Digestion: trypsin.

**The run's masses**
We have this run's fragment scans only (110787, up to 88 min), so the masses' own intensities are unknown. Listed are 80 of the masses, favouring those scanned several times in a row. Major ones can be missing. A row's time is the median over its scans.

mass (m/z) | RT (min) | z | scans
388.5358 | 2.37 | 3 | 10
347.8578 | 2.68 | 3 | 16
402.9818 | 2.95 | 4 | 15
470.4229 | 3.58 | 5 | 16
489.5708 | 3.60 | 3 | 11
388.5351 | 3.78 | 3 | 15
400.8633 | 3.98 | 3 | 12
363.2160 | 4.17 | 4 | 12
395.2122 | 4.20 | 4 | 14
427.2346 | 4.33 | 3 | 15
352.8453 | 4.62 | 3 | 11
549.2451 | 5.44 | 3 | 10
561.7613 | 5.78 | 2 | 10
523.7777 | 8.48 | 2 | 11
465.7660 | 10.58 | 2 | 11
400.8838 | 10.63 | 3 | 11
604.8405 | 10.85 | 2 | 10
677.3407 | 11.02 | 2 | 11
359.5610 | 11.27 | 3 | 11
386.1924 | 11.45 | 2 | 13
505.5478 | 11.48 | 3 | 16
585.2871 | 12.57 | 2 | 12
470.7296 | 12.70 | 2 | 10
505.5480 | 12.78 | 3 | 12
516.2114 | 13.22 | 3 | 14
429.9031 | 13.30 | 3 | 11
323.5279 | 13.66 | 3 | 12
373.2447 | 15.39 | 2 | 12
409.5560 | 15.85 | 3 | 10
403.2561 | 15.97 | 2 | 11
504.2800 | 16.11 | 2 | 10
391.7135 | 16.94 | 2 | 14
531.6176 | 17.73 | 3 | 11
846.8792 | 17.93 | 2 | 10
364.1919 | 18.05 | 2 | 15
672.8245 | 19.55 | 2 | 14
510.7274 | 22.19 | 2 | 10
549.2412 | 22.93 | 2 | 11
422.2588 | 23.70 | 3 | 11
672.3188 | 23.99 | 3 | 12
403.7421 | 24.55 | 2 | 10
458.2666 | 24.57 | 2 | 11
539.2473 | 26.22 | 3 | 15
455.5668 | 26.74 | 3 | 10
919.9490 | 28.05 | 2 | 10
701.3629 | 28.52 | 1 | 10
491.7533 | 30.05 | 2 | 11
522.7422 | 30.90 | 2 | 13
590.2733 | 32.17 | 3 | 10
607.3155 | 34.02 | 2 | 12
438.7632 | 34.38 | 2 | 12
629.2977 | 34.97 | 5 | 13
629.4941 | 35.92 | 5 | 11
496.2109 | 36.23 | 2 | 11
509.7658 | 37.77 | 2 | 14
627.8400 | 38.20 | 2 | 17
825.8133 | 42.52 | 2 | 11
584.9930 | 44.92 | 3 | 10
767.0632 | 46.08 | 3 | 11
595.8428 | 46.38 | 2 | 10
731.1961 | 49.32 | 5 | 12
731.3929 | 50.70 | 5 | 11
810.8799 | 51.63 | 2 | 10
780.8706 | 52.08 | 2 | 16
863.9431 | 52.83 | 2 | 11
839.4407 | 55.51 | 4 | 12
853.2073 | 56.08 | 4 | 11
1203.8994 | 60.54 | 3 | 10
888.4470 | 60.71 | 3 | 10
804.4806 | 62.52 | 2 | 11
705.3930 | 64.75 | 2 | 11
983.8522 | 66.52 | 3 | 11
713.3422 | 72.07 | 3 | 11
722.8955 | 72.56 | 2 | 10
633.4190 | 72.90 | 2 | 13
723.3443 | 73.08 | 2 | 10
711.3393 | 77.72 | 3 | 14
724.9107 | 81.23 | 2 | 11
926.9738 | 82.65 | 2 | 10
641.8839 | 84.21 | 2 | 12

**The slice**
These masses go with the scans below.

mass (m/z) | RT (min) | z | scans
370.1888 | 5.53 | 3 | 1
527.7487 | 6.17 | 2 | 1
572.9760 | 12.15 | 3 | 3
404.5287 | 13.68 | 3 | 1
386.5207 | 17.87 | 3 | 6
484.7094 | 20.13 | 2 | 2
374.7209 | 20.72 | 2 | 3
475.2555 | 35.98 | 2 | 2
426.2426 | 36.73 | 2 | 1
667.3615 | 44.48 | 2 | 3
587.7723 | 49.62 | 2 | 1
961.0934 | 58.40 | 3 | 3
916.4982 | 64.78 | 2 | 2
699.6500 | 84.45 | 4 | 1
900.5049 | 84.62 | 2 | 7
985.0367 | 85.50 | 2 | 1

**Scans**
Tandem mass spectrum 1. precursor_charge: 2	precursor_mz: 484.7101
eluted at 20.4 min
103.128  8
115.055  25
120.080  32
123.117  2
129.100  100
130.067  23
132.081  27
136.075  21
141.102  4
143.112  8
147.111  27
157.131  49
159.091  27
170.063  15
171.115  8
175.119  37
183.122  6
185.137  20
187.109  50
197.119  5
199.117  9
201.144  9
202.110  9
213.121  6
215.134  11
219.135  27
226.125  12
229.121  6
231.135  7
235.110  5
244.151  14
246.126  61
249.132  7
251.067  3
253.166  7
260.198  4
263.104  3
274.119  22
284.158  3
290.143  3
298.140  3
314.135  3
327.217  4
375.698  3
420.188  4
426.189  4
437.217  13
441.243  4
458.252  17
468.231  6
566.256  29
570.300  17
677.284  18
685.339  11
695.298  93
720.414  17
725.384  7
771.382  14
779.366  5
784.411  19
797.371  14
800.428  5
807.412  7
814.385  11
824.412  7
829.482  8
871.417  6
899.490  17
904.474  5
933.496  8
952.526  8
Best hit: SWEEFDR, very high
Explained peaks: y1 at 175.119, y2 at 290.143, y3 at 437.217, y4 at 566.256, y5 at 695.298, b2 at 274.119, y3-NH3 at 420.188, y5-H2O at 677.284, a2 at 246.126, imm. F at 120.080, imm. W at 159.091

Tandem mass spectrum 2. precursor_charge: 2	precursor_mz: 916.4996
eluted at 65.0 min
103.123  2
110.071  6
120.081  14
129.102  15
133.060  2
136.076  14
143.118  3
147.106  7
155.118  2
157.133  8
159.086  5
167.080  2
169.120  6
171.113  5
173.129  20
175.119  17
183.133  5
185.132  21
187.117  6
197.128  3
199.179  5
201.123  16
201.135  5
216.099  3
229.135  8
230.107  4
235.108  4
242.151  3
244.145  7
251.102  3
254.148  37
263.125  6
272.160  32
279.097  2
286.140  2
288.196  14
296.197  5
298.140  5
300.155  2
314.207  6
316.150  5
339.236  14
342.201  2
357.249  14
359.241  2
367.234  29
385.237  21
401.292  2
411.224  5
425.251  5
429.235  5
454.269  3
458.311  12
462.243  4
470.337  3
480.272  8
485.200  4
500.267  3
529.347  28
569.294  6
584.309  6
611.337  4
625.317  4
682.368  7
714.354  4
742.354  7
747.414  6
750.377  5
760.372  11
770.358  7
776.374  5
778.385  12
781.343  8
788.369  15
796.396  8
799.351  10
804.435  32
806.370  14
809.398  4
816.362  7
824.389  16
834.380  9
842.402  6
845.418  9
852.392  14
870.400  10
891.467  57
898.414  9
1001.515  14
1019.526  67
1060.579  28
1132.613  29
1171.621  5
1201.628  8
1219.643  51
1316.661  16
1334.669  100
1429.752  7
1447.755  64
Best hit: LASIIDSLQSGW[Dioxidation]AGILR, high
Explained peaks: y1 at 175.119, y4 at 458.311, y5 at 529.347, y6 at 747.414, y7 at 804.435, y8 at 891.467, y9 at 1019.526, y10 at 1132.613, y11 at 1219.643, y12 at 1334.669, y13 at 1447.755, b3 at 272.160, y9-H2O at 1001.515, y11-H2O at 1201.628, y12-H2O at 1316.661, y13-H2O at 1429.752, b3-H2O at 254.148, b4-H2O at 367.234, a2 at 157.133, int. GI-CO at 143.118, int. GI at 171.113, int. SI-CO at 173.129, int. SI at 201.123, int. QS at 216.099, int. LQ at 242.151, int. SII-H2O at 296.197, int. IDS-H2O at 298.140, int. SII at 314.207, int. IDS at 316.150, int. IID at 342.201, int. SIID at 429.235

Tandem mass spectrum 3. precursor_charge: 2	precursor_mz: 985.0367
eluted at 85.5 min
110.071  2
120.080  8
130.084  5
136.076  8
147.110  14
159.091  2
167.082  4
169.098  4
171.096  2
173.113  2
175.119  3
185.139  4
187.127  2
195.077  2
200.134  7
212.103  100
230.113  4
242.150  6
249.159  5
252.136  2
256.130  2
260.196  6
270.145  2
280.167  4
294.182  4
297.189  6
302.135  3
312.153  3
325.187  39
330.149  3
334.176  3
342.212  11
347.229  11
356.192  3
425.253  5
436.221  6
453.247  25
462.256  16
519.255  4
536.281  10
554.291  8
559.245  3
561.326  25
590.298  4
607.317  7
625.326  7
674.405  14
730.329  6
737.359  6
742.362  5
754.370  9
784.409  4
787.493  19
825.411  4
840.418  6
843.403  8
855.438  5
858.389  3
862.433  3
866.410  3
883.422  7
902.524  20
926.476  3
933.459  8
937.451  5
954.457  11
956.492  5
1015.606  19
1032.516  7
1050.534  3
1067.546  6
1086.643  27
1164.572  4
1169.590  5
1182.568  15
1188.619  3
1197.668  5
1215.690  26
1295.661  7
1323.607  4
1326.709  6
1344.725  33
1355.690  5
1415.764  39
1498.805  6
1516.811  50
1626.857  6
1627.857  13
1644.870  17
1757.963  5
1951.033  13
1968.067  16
Best hit: PNIQTAEEALDLIVDSIK, high
Explained peaks: y1 at 147.110, y2 at 260.196, y3 at 347.229, y4 at 462.256, y5 at 561.326, y6 at 674.405, y7 at 787.493, y8 at 902.524, y9 at 1015.606, y10 at 1086.643, y11 at 1215.690, y12 at 1344.725, y13 at 1415.764, y14 at 1516.811, y15 at 1644.870, y16 at 1757.963, b2 at 212.103, b3 at 325.187, b4 at 453.247, b5 at 554.291, b6 at 625.326, b7 at 754.370, b8 at 883.422, b9 at 954.457, b10 at 1067.546, b11 at 1182.568, b12 at 1295.661, y1-NH3 at 130.084, y11-H2O at 1197.668, y12-H2O at 1326.709, y14-H2O at 1498.805, y15-H2O at 1626.857, y15-NH3 at 1627.857, b2-NH3 at 195.077, b4-NH3 at 436.221, b5-H2O at 536.281, b6-H2O at 607.317, b7-NH3 at 737.359, b11-H2O at 1164.572, a3 at 297.189, a4 at 425.253, int. QT at 230.113, int. IQ at 242.150, int. TAE at 302.135, int. NIQ at 356.192

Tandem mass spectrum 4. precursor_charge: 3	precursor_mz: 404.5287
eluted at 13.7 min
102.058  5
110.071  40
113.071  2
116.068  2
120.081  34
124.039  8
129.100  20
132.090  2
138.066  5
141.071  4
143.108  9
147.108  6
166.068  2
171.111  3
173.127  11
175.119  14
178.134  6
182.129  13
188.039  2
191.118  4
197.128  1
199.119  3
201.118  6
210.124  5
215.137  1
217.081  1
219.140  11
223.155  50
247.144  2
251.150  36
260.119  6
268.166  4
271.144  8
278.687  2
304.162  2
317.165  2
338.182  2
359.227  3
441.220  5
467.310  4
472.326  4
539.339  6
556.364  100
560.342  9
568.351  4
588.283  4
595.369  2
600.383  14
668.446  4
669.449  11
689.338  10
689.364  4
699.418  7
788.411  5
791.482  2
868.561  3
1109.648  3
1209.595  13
Best hit: GM[Oxidation]AFVTFHER as its M+1 isotope, high
Explained peaks: y1 at 175.119, y2 at 304.162, y3 at 441.220, y4 at 588.283, y5 at 689.338, y6 at 788.411, imm. H at 110.071, imm. F at 120.081

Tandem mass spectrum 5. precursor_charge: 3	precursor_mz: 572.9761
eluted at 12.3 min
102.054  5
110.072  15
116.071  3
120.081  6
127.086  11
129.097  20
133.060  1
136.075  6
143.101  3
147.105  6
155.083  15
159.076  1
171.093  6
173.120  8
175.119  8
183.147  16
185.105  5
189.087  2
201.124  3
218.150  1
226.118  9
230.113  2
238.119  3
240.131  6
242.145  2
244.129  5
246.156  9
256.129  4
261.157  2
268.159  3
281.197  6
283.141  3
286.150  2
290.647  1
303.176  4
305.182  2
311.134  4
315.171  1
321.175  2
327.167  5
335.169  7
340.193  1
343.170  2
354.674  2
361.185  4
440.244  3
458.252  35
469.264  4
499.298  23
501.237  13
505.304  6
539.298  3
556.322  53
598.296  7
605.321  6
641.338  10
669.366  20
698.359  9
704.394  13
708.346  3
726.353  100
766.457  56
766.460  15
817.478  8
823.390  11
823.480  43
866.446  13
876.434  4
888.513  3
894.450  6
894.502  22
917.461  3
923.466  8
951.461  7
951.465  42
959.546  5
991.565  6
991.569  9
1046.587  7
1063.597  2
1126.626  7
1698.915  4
Best hit: RGETGPAGPAGPIGPVGAR, very high
Explained peaks: y1 at 175.119, y2 at 246.156, y3 at 303.176, y5 at 499.298, y6 at 556.322, y8 at 766.457, y9 at 823.480, y11 at 991.569, b3 at 343.170, b5 at 501.237, b6 at 598.296, b7++ at 335.169, b8 at 726.353, b10 at 894.450, b11 at 951.465, y3-NH3 at 286.150, y6-NH3 at 539.298, b6-H2O++ at 290.647, b8-H2O at 708.346, b8-H2O++ at 354.674, b10-H2O at 876.434, a8 at 698.359, a10 at 866.446, a11 at 923.466, int. GP-CO at 127.086, int. GP at 155.083, int. TG at 159.076, int. GPA at 226.118, int. TGP-H2O at 238.119, int. TGP at 256.129, int. GPAG at 283.141, int. TGPA at 327.167, imm. E at 102.054

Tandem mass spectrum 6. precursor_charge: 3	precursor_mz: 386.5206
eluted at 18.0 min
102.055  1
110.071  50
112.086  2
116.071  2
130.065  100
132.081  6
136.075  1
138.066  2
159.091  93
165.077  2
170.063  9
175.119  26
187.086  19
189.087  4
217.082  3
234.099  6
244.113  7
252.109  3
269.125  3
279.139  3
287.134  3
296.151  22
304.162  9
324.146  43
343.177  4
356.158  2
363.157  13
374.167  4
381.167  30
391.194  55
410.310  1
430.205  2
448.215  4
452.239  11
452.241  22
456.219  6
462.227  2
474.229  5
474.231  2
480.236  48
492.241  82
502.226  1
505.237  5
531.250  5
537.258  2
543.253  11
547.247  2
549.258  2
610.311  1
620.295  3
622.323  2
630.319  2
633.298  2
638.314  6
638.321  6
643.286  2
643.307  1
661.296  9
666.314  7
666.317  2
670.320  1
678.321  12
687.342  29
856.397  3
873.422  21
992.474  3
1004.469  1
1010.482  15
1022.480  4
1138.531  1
Best hit: HWGVWTSER, very high
Explained peaks: y1 at 175.119, y2 at 304.162, y3 at 391.194, y4 at 492.241, y5 at 678.321, b2 at 324.146, b3 at 381.167, b4 at 480.236, b5 at 666.314, y2-NH3 at 287.134, y3-NH3 at 374.167, y4-H2O at 474.231, y5-NH3 at 661.296, b3-H2O at 363.157, b4-H2O at 462.227, a2 at 296.151, a4 at 452.241, a5 at 638.321, int. TS at 189.087, int. SE at 217.082, int. WGV at 343.177, imm. E at 102.055, imm. H at 110.071, imm. R-NH3 at 112.086, imm. W at 159.091

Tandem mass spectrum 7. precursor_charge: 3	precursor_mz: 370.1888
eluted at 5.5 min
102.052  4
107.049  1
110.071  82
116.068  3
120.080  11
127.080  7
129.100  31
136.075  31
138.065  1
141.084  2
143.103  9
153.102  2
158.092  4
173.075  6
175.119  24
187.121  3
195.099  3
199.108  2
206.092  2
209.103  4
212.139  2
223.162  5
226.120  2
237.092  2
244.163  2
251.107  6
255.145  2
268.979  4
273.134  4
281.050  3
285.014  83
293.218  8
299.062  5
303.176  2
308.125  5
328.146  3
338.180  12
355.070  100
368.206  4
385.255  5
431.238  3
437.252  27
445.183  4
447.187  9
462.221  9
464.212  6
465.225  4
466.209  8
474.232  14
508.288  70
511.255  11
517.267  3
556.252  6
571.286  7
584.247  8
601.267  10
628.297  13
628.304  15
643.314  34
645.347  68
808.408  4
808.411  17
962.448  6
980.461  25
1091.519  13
Best hit: KGN[Deamidated]YHAVYR, very high
Explained peaks: y1 at 175.119, y2 at 338.180, y3 at 437.252, y4 at 508.288, y5 at 645.347, y6 at 808.411, y7++ at 462.221, y8 at 980.461, b4 at 464.212, b5 at 601.267, y1-NH3 at 158.092, b4-NH3 at 447.187, b5-NH3 at 584.247, b6-NH3++ at 328.146, int. HA at 209.103, imm. H at 110.071, imm. Y at 136.075

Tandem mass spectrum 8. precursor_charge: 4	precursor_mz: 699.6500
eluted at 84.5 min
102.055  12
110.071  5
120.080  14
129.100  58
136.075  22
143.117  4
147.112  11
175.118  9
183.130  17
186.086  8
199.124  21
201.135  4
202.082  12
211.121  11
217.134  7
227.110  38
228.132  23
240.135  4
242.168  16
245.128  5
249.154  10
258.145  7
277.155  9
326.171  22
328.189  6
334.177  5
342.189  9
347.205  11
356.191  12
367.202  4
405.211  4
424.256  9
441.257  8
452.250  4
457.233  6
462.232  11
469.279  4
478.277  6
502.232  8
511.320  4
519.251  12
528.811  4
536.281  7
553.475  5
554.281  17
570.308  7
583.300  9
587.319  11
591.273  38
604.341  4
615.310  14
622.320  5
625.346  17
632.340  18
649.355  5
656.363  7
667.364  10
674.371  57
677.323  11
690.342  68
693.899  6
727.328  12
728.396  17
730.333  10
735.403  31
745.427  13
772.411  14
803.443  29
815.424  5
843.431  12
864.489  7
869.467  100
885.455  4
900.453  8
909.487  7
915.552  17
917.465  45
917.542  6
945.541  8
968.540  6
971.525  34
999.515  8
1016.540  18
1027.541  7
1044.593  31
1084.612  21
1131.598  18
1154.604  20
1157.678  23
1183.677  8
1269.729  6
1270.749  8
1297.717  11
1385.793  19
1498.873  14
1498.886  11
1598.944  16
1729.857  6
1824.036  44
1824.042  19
Best hit: INAGLYILNPEVIDLIELKPTSIEK, very high
Explained peaks: y1 at 147.112, y6 at 674.371, y8 at 915.552, y9 at 1044.593, y10 at 1157.678, y11 at 1270.749, y11+++ at 424.256, y12 at 1385.793, y13 at 1498.873, y16 at 1824.036, b2 at 228.132, b4 at 356.191, b5 at 469.279, b6 at 632.340, b7 at 745.427, b12 at 1297.717, y1-H2O at 129.100, y2-H2O at 258.145, y6-H2O at 656.363, b5-NH3 at 452.250, b6-NH3 at 615.310, b7-NH3 at 728.396, a6 at 604.341, int. PEV at 326.171, int. VID at 328.189, int. GLY at 334.177, int. AGLY at 405.211, int. PEVID at 554.281, int. PEVIDL at 667.364, imm. E at 102.055, imm. Y at 136.075

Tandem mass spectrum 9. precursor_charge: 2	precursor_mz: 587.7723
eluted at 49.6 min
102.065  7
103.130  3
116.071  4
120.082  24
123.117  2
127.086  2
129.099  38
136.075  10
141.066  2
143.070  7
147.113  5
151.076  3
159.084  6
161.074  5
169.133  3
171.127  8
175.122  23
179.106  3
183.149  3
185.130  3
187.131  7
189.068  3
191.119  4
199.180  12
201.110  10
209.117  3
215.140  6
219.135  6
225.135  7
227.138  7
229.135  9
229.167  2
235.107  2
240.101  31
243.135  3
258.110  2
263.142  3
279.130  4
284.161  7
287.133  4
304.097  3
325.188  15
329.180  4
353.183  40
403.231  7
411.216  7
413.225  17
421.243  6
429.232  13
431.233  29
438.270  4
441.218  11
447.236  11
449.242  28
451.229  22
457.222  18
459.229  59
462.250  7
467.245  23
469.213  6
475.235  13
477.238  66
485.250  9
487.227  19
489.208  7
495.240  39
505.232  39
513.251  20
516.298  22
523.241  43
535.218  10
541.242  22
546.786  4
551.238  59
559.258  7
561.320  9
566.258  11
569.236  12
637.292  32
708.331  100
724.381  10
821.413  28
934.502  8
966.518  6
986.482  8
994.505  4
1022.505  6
Best hit: GMDFYVVMGR, moderate
Explained peaks: y1 at 175.122, y4 at 462.250, y5 at 561.320, y6 at 724.381, y8 at 986.482, y9++ at 559.258, b2 at 189.068, b3 at 304.097, a2 at 161.074, imm. F at 120.082, imm. Y at 136.075

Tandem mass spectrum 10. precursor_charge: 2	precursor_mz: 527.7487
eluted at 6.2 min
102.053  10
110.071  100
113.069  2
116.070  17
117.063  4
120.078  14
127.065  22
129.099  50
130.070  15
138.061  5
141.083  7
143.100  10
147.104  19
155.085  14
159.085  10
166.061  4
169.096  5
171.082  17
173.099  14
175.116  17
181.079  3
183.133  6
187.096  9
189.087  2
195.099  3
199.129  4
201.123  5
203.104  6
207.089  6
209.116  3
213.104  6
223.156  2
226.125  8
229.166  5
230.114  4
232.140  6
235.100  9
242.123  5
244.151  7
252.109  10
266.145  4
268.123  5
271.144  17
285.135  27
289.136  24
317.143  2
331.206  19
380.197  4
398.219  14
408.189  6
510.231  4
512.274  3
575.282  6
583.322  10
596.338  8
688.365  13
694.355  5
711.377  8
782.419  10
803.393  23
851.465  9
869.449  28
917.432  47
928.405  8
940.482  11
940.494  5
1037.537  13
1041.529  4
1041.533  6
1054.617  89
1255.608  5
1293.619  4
Best hit: HNDLEDVGR, very high
Explained peaks: y1 at 175.116, y2 at 232.140, y3 at 331.206, y5 at 575.282, y6 at 688.365, y7 at 803.393, y8 at 917.432, b2 at 252.109, imm. H at 110.071

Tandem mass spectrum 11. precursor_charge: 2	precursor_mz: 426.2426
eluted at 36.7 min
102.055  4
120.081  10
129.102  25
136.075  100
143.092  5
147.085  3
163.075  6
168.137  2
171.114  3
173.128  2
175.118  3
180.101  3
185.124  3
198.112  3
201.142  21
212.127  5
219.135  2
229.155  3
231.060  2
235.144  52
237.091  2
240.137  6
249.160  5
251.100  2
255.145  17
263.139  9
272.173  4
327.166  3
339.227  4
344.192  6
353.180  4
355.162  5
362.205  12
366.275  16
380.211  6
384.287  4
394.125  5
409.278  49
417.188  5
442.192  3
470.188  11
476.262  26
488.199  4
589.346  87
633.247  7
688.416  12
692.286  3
Best hit: YVLGFPR, very high
Explained peaks: y1 at 175.118, y2 at 272.173, y4 at 476.262, y5 at 589.346, y6 at 688.416, b2 at 263.139, y2-NH3 at 255.145, a2 at 235.144, int. LG at 171.114, imm. F at 120.081, imm. Y at 136.075

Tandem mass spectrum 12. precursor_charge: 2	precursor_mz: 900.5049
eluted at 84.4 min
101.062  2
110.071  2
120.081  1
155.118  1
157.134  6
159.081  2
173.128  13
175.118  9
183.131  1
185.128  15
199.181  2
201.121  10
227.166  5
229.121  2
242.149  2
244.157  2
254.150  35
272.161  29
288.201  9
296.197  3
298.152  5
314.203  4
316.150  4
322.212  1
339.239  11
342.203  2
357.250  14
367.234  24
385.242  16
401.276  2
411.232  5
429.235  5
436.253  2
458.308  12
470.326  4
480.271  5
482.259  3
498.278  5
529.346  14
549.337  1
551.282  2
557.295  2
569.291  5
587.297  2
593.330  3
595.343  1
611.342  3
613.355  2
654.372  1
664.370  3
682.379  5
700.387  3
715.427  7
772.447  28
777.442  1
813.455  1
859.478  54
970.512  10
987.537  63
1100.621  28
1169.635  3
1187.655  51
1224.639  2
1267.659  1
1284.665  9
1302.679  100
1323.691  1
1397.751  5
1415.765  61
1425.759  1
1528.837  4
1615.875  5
Relative to scan 2, this peptide measures about 31.99 Da lighter. Recurring here: that scan's b3, y1, y4 and y5. Moved by the same mass: that scan's y6 to 715.427, y7 to 772.447, y8 to 859.478, y9 to 987.537, y10 to 1100.621.
Best hit: LASIIDSLQSGWAGILR, very high
Explained peaks: y1 at 175.118, y2 at 288.201, y4 at 458.308, y5 at 529.346, y6 at 715.427, y7 at 772.447, y8 at 859.478, y9 at 987.537, y10 at 1100.621, y11 at 1187.655, y12 at 1302.679, y13 at 1415.765, y14 at 1528.837, y15 at 1615.875, b2 at 185.128, b3 at 272.161, b4 at 385.242, b6 at 613.355, b7 at 700.387, y9-NH3 at 970.512, y11-H2O at 1169.635, y12-H2O at 1284.665, y13-H2O at 1397.751, b3-H2O at 254.150, b4-H2O at 367.234, b6-H2O at 595.343, b7-H2O at 682.379, a2 at 157.134, a4 at 357.250, int. SI-CO at 173.128, int. SI at 201.121, int. LQ at 242.149, int. IDS at 316.150, int. IID at 342.203, int. SIID at 429.235

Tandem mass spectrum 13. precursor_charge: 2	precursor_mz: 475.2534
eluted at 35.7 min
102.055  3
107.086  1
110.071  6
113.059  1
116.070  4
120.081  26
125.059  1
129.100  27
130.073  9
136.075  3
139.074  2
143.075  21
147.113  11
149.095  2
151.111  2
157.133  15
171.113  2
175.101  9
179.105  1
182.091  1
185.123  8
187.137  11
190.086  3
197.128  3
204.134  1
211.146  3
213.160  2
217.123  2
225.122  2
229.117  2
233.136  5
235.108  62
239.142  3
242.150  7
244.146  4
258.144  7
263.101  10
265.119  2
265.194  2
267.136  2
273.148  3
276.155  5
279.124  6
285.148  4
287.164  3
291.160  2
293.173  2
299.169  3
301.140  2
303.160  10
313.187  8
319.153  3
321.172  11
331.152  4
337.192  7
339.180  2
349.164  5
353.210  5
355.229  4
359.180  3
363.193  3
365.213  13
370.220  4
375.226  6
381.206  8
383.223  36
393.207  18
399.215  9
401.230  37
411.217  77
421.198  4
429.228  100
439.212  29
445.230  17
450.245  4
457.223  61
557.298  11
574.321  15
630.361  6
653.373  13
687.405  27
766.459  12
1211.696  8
Best hit: DFLQAVEK, high
Explained peaks: y1 at 147.113, y2 at 276.155, y3 at 375.226, y5 at 574.321, y6 at 687.405, b2 at 263.101, y2-H2O at 258.144, y4-NH3 at 429.228, y5-NH3 at 557.298, a2 at 235.108, int. QAV at 299.169, int. LQA at 313.187, imm. E at 102.055, imm. F at 120.081

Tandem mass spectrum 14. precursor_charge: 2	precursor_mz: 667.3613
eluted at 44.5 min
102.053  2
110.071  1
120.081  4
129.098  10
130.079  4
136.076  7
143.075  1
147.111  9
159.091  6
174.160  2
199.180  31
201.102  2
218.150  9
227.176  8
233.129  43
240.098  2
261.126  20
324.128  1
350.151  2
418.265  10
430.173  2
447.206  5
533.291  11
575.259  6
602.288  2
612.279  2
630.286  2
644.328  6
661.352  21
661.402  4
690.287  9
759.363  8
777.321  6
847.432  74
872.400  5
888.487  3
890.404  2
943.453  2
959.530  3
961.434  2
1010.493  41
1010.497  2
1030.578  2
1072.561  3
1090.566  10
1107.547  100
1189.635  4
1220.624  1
Best hit: LLPYWQDSIAK, very high
Explained peaks: y1 at 147.111, y2 at 218.150, y4 at 418.265, y5 at 533.291, y6 at 661.352, y7 at 847.432, y8 at 1010.493, y9 at 1107.547, y10 at 1220.624, b2 at 227.176, y6-NH3 at 644.328, a2 at 199.180, int. PY-CO at 233.129, int. PY at 261.126, int. YW at 350.151, int. WQD at 430.173, int. PYW at 447.206, int. PYWQ at 575.259, int. PYWQD at 690.287, int. PYWQDS at 777.321, imm. Y at 136.076, imm. W at 159.091

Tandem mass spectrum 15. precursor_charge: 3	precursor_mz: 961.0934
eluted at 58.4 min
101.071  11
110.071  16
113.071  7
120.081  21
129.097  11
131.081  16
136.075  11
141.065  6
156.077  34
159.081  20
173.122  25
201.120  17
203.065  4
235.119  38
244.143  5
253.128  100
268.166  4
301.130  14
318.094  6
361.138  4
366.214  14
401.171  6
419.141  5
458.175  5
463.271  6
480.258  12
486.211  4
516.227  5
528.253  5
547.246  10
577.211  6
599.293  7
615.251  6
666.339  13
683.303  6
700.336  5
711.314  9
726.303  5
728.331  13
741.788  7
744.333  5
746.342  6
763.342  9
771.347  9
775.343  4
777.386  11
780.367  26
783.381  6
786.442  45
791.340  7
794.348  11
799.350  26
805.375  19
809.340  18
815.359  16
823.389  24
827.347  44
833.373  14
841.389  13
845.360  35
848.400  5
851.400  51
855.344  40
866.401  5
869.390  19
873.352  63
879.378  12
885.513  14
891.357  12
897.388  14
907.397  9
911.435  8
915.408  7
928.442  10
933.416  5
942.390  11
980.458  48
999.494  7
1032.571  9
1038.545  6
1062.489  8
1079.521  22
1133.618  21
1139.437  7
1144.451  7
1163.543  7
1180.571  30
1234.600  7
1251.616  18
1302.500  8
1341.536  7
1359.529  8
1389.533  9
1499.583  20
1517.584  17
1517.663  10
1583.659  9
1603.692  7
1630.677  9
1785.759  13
Best hit: GTSDDTFYDHYSQLATVEANWNLPH, very high
Explained peaks: y1 at 156.077, y2 at 253.128, y3 at 366.214, y4 at 480.258, y5 at 666.339, y6 at 780.367, y7 at 851.400, y8 at 980.458, y9 at 1079.521, y10 at 1180.571, y11 at 1251.616, b4 at 361.138, b6 at 577.211, b10 at 1139.437, b11 at 1302.500, b12 at 1389.533, b13 at 1517.584, b14 at 1630.677, y2-H2O at 235.119, y6-NH3 at 763.342, y9-NH3 at 1062.489, y10-NH3 at 1163.543, y11-NH3 at 1234.600, b2-H2O at 141.065, b13-H2O at 1499.583, b16-NH3 at 1785.759, b17-H2O++ at 942.390, a2 at 131.081, int. SDD at 318.094, int. TSDD at 419.141, int. ANWN at 486.211, imm. Q at 101.071, imm. H at 110.071, imm. F at 120.081, imm. Y at 136.075

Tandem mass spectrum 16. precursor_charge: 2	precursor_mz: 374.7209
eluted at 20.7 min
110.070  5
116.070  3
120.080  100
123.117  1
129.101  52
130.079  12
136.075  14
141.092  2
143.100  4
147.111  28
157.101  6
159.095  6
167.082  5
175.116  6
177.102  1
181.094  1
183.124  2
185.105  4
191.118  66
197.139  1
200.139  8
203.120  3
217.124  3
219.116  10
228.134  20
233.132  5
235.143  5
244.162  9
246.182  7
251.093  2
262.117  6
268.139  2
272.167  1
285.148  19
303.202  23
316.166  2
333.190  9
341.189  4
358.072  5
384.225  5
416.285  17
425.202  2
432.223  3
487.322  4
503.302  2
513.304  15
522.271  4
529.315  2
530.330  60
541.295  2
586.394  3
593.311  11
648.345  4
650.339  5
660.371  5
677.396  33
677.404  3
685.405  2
Best hit: AFNLGVK, very high
Explained peaks: y1 at 147.111, y2 at 246.182, y3 at 303.202, y4 at 416.285, y5 at 530.330, y6 at 677.396, b2 at 219.116, y1-H2O at 129.101, y5-NH3 at 513.304, y6-NH3 at 660.371, a2 at 191.118, int. NL-CO at 200.139, int. NL at 228.134, int. FN at 262.117, int. NLGV at 384.225, int. FNLG at 432.223, imm. F at 120.080

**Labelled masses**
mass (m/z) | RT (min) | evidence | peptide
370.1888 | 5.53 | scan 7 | KGN[Deamidated]YHAVYR
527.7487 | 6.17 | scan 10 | HNDLEDVGR
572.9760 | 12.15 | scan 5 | RGETGPAGPAGPIGPVGAR
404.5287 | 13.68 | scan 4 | GM[Oxidation]AFVTFHER as its M+1 isotope
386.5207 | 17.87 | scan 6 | HWGVWTSER
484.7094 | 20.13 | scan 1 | SWEEFDR
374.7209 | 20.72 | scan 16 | AFNLGVK
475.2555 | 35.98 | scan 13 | DFLQAVEK
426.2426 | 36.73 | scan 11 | YVLGFPR
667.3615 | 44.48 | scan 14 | LLPYWQDSIAK
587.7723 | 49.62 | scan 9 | GMDFYVVMGR (uncertain)
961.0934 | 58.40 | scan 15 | GTSDDTFYDHYSQLATVEANWNLPH
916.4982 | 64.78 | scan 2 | LASIIDSLQSGW[Dioxidation]AGILR
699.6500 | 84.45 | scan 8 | INAGLYILNPEVIDLIELKPTSIEK
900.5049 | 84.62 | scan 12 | LASIIDSLQSGWAGILR
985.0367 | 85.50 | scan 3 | PNIQTAEEALDLIVDSIK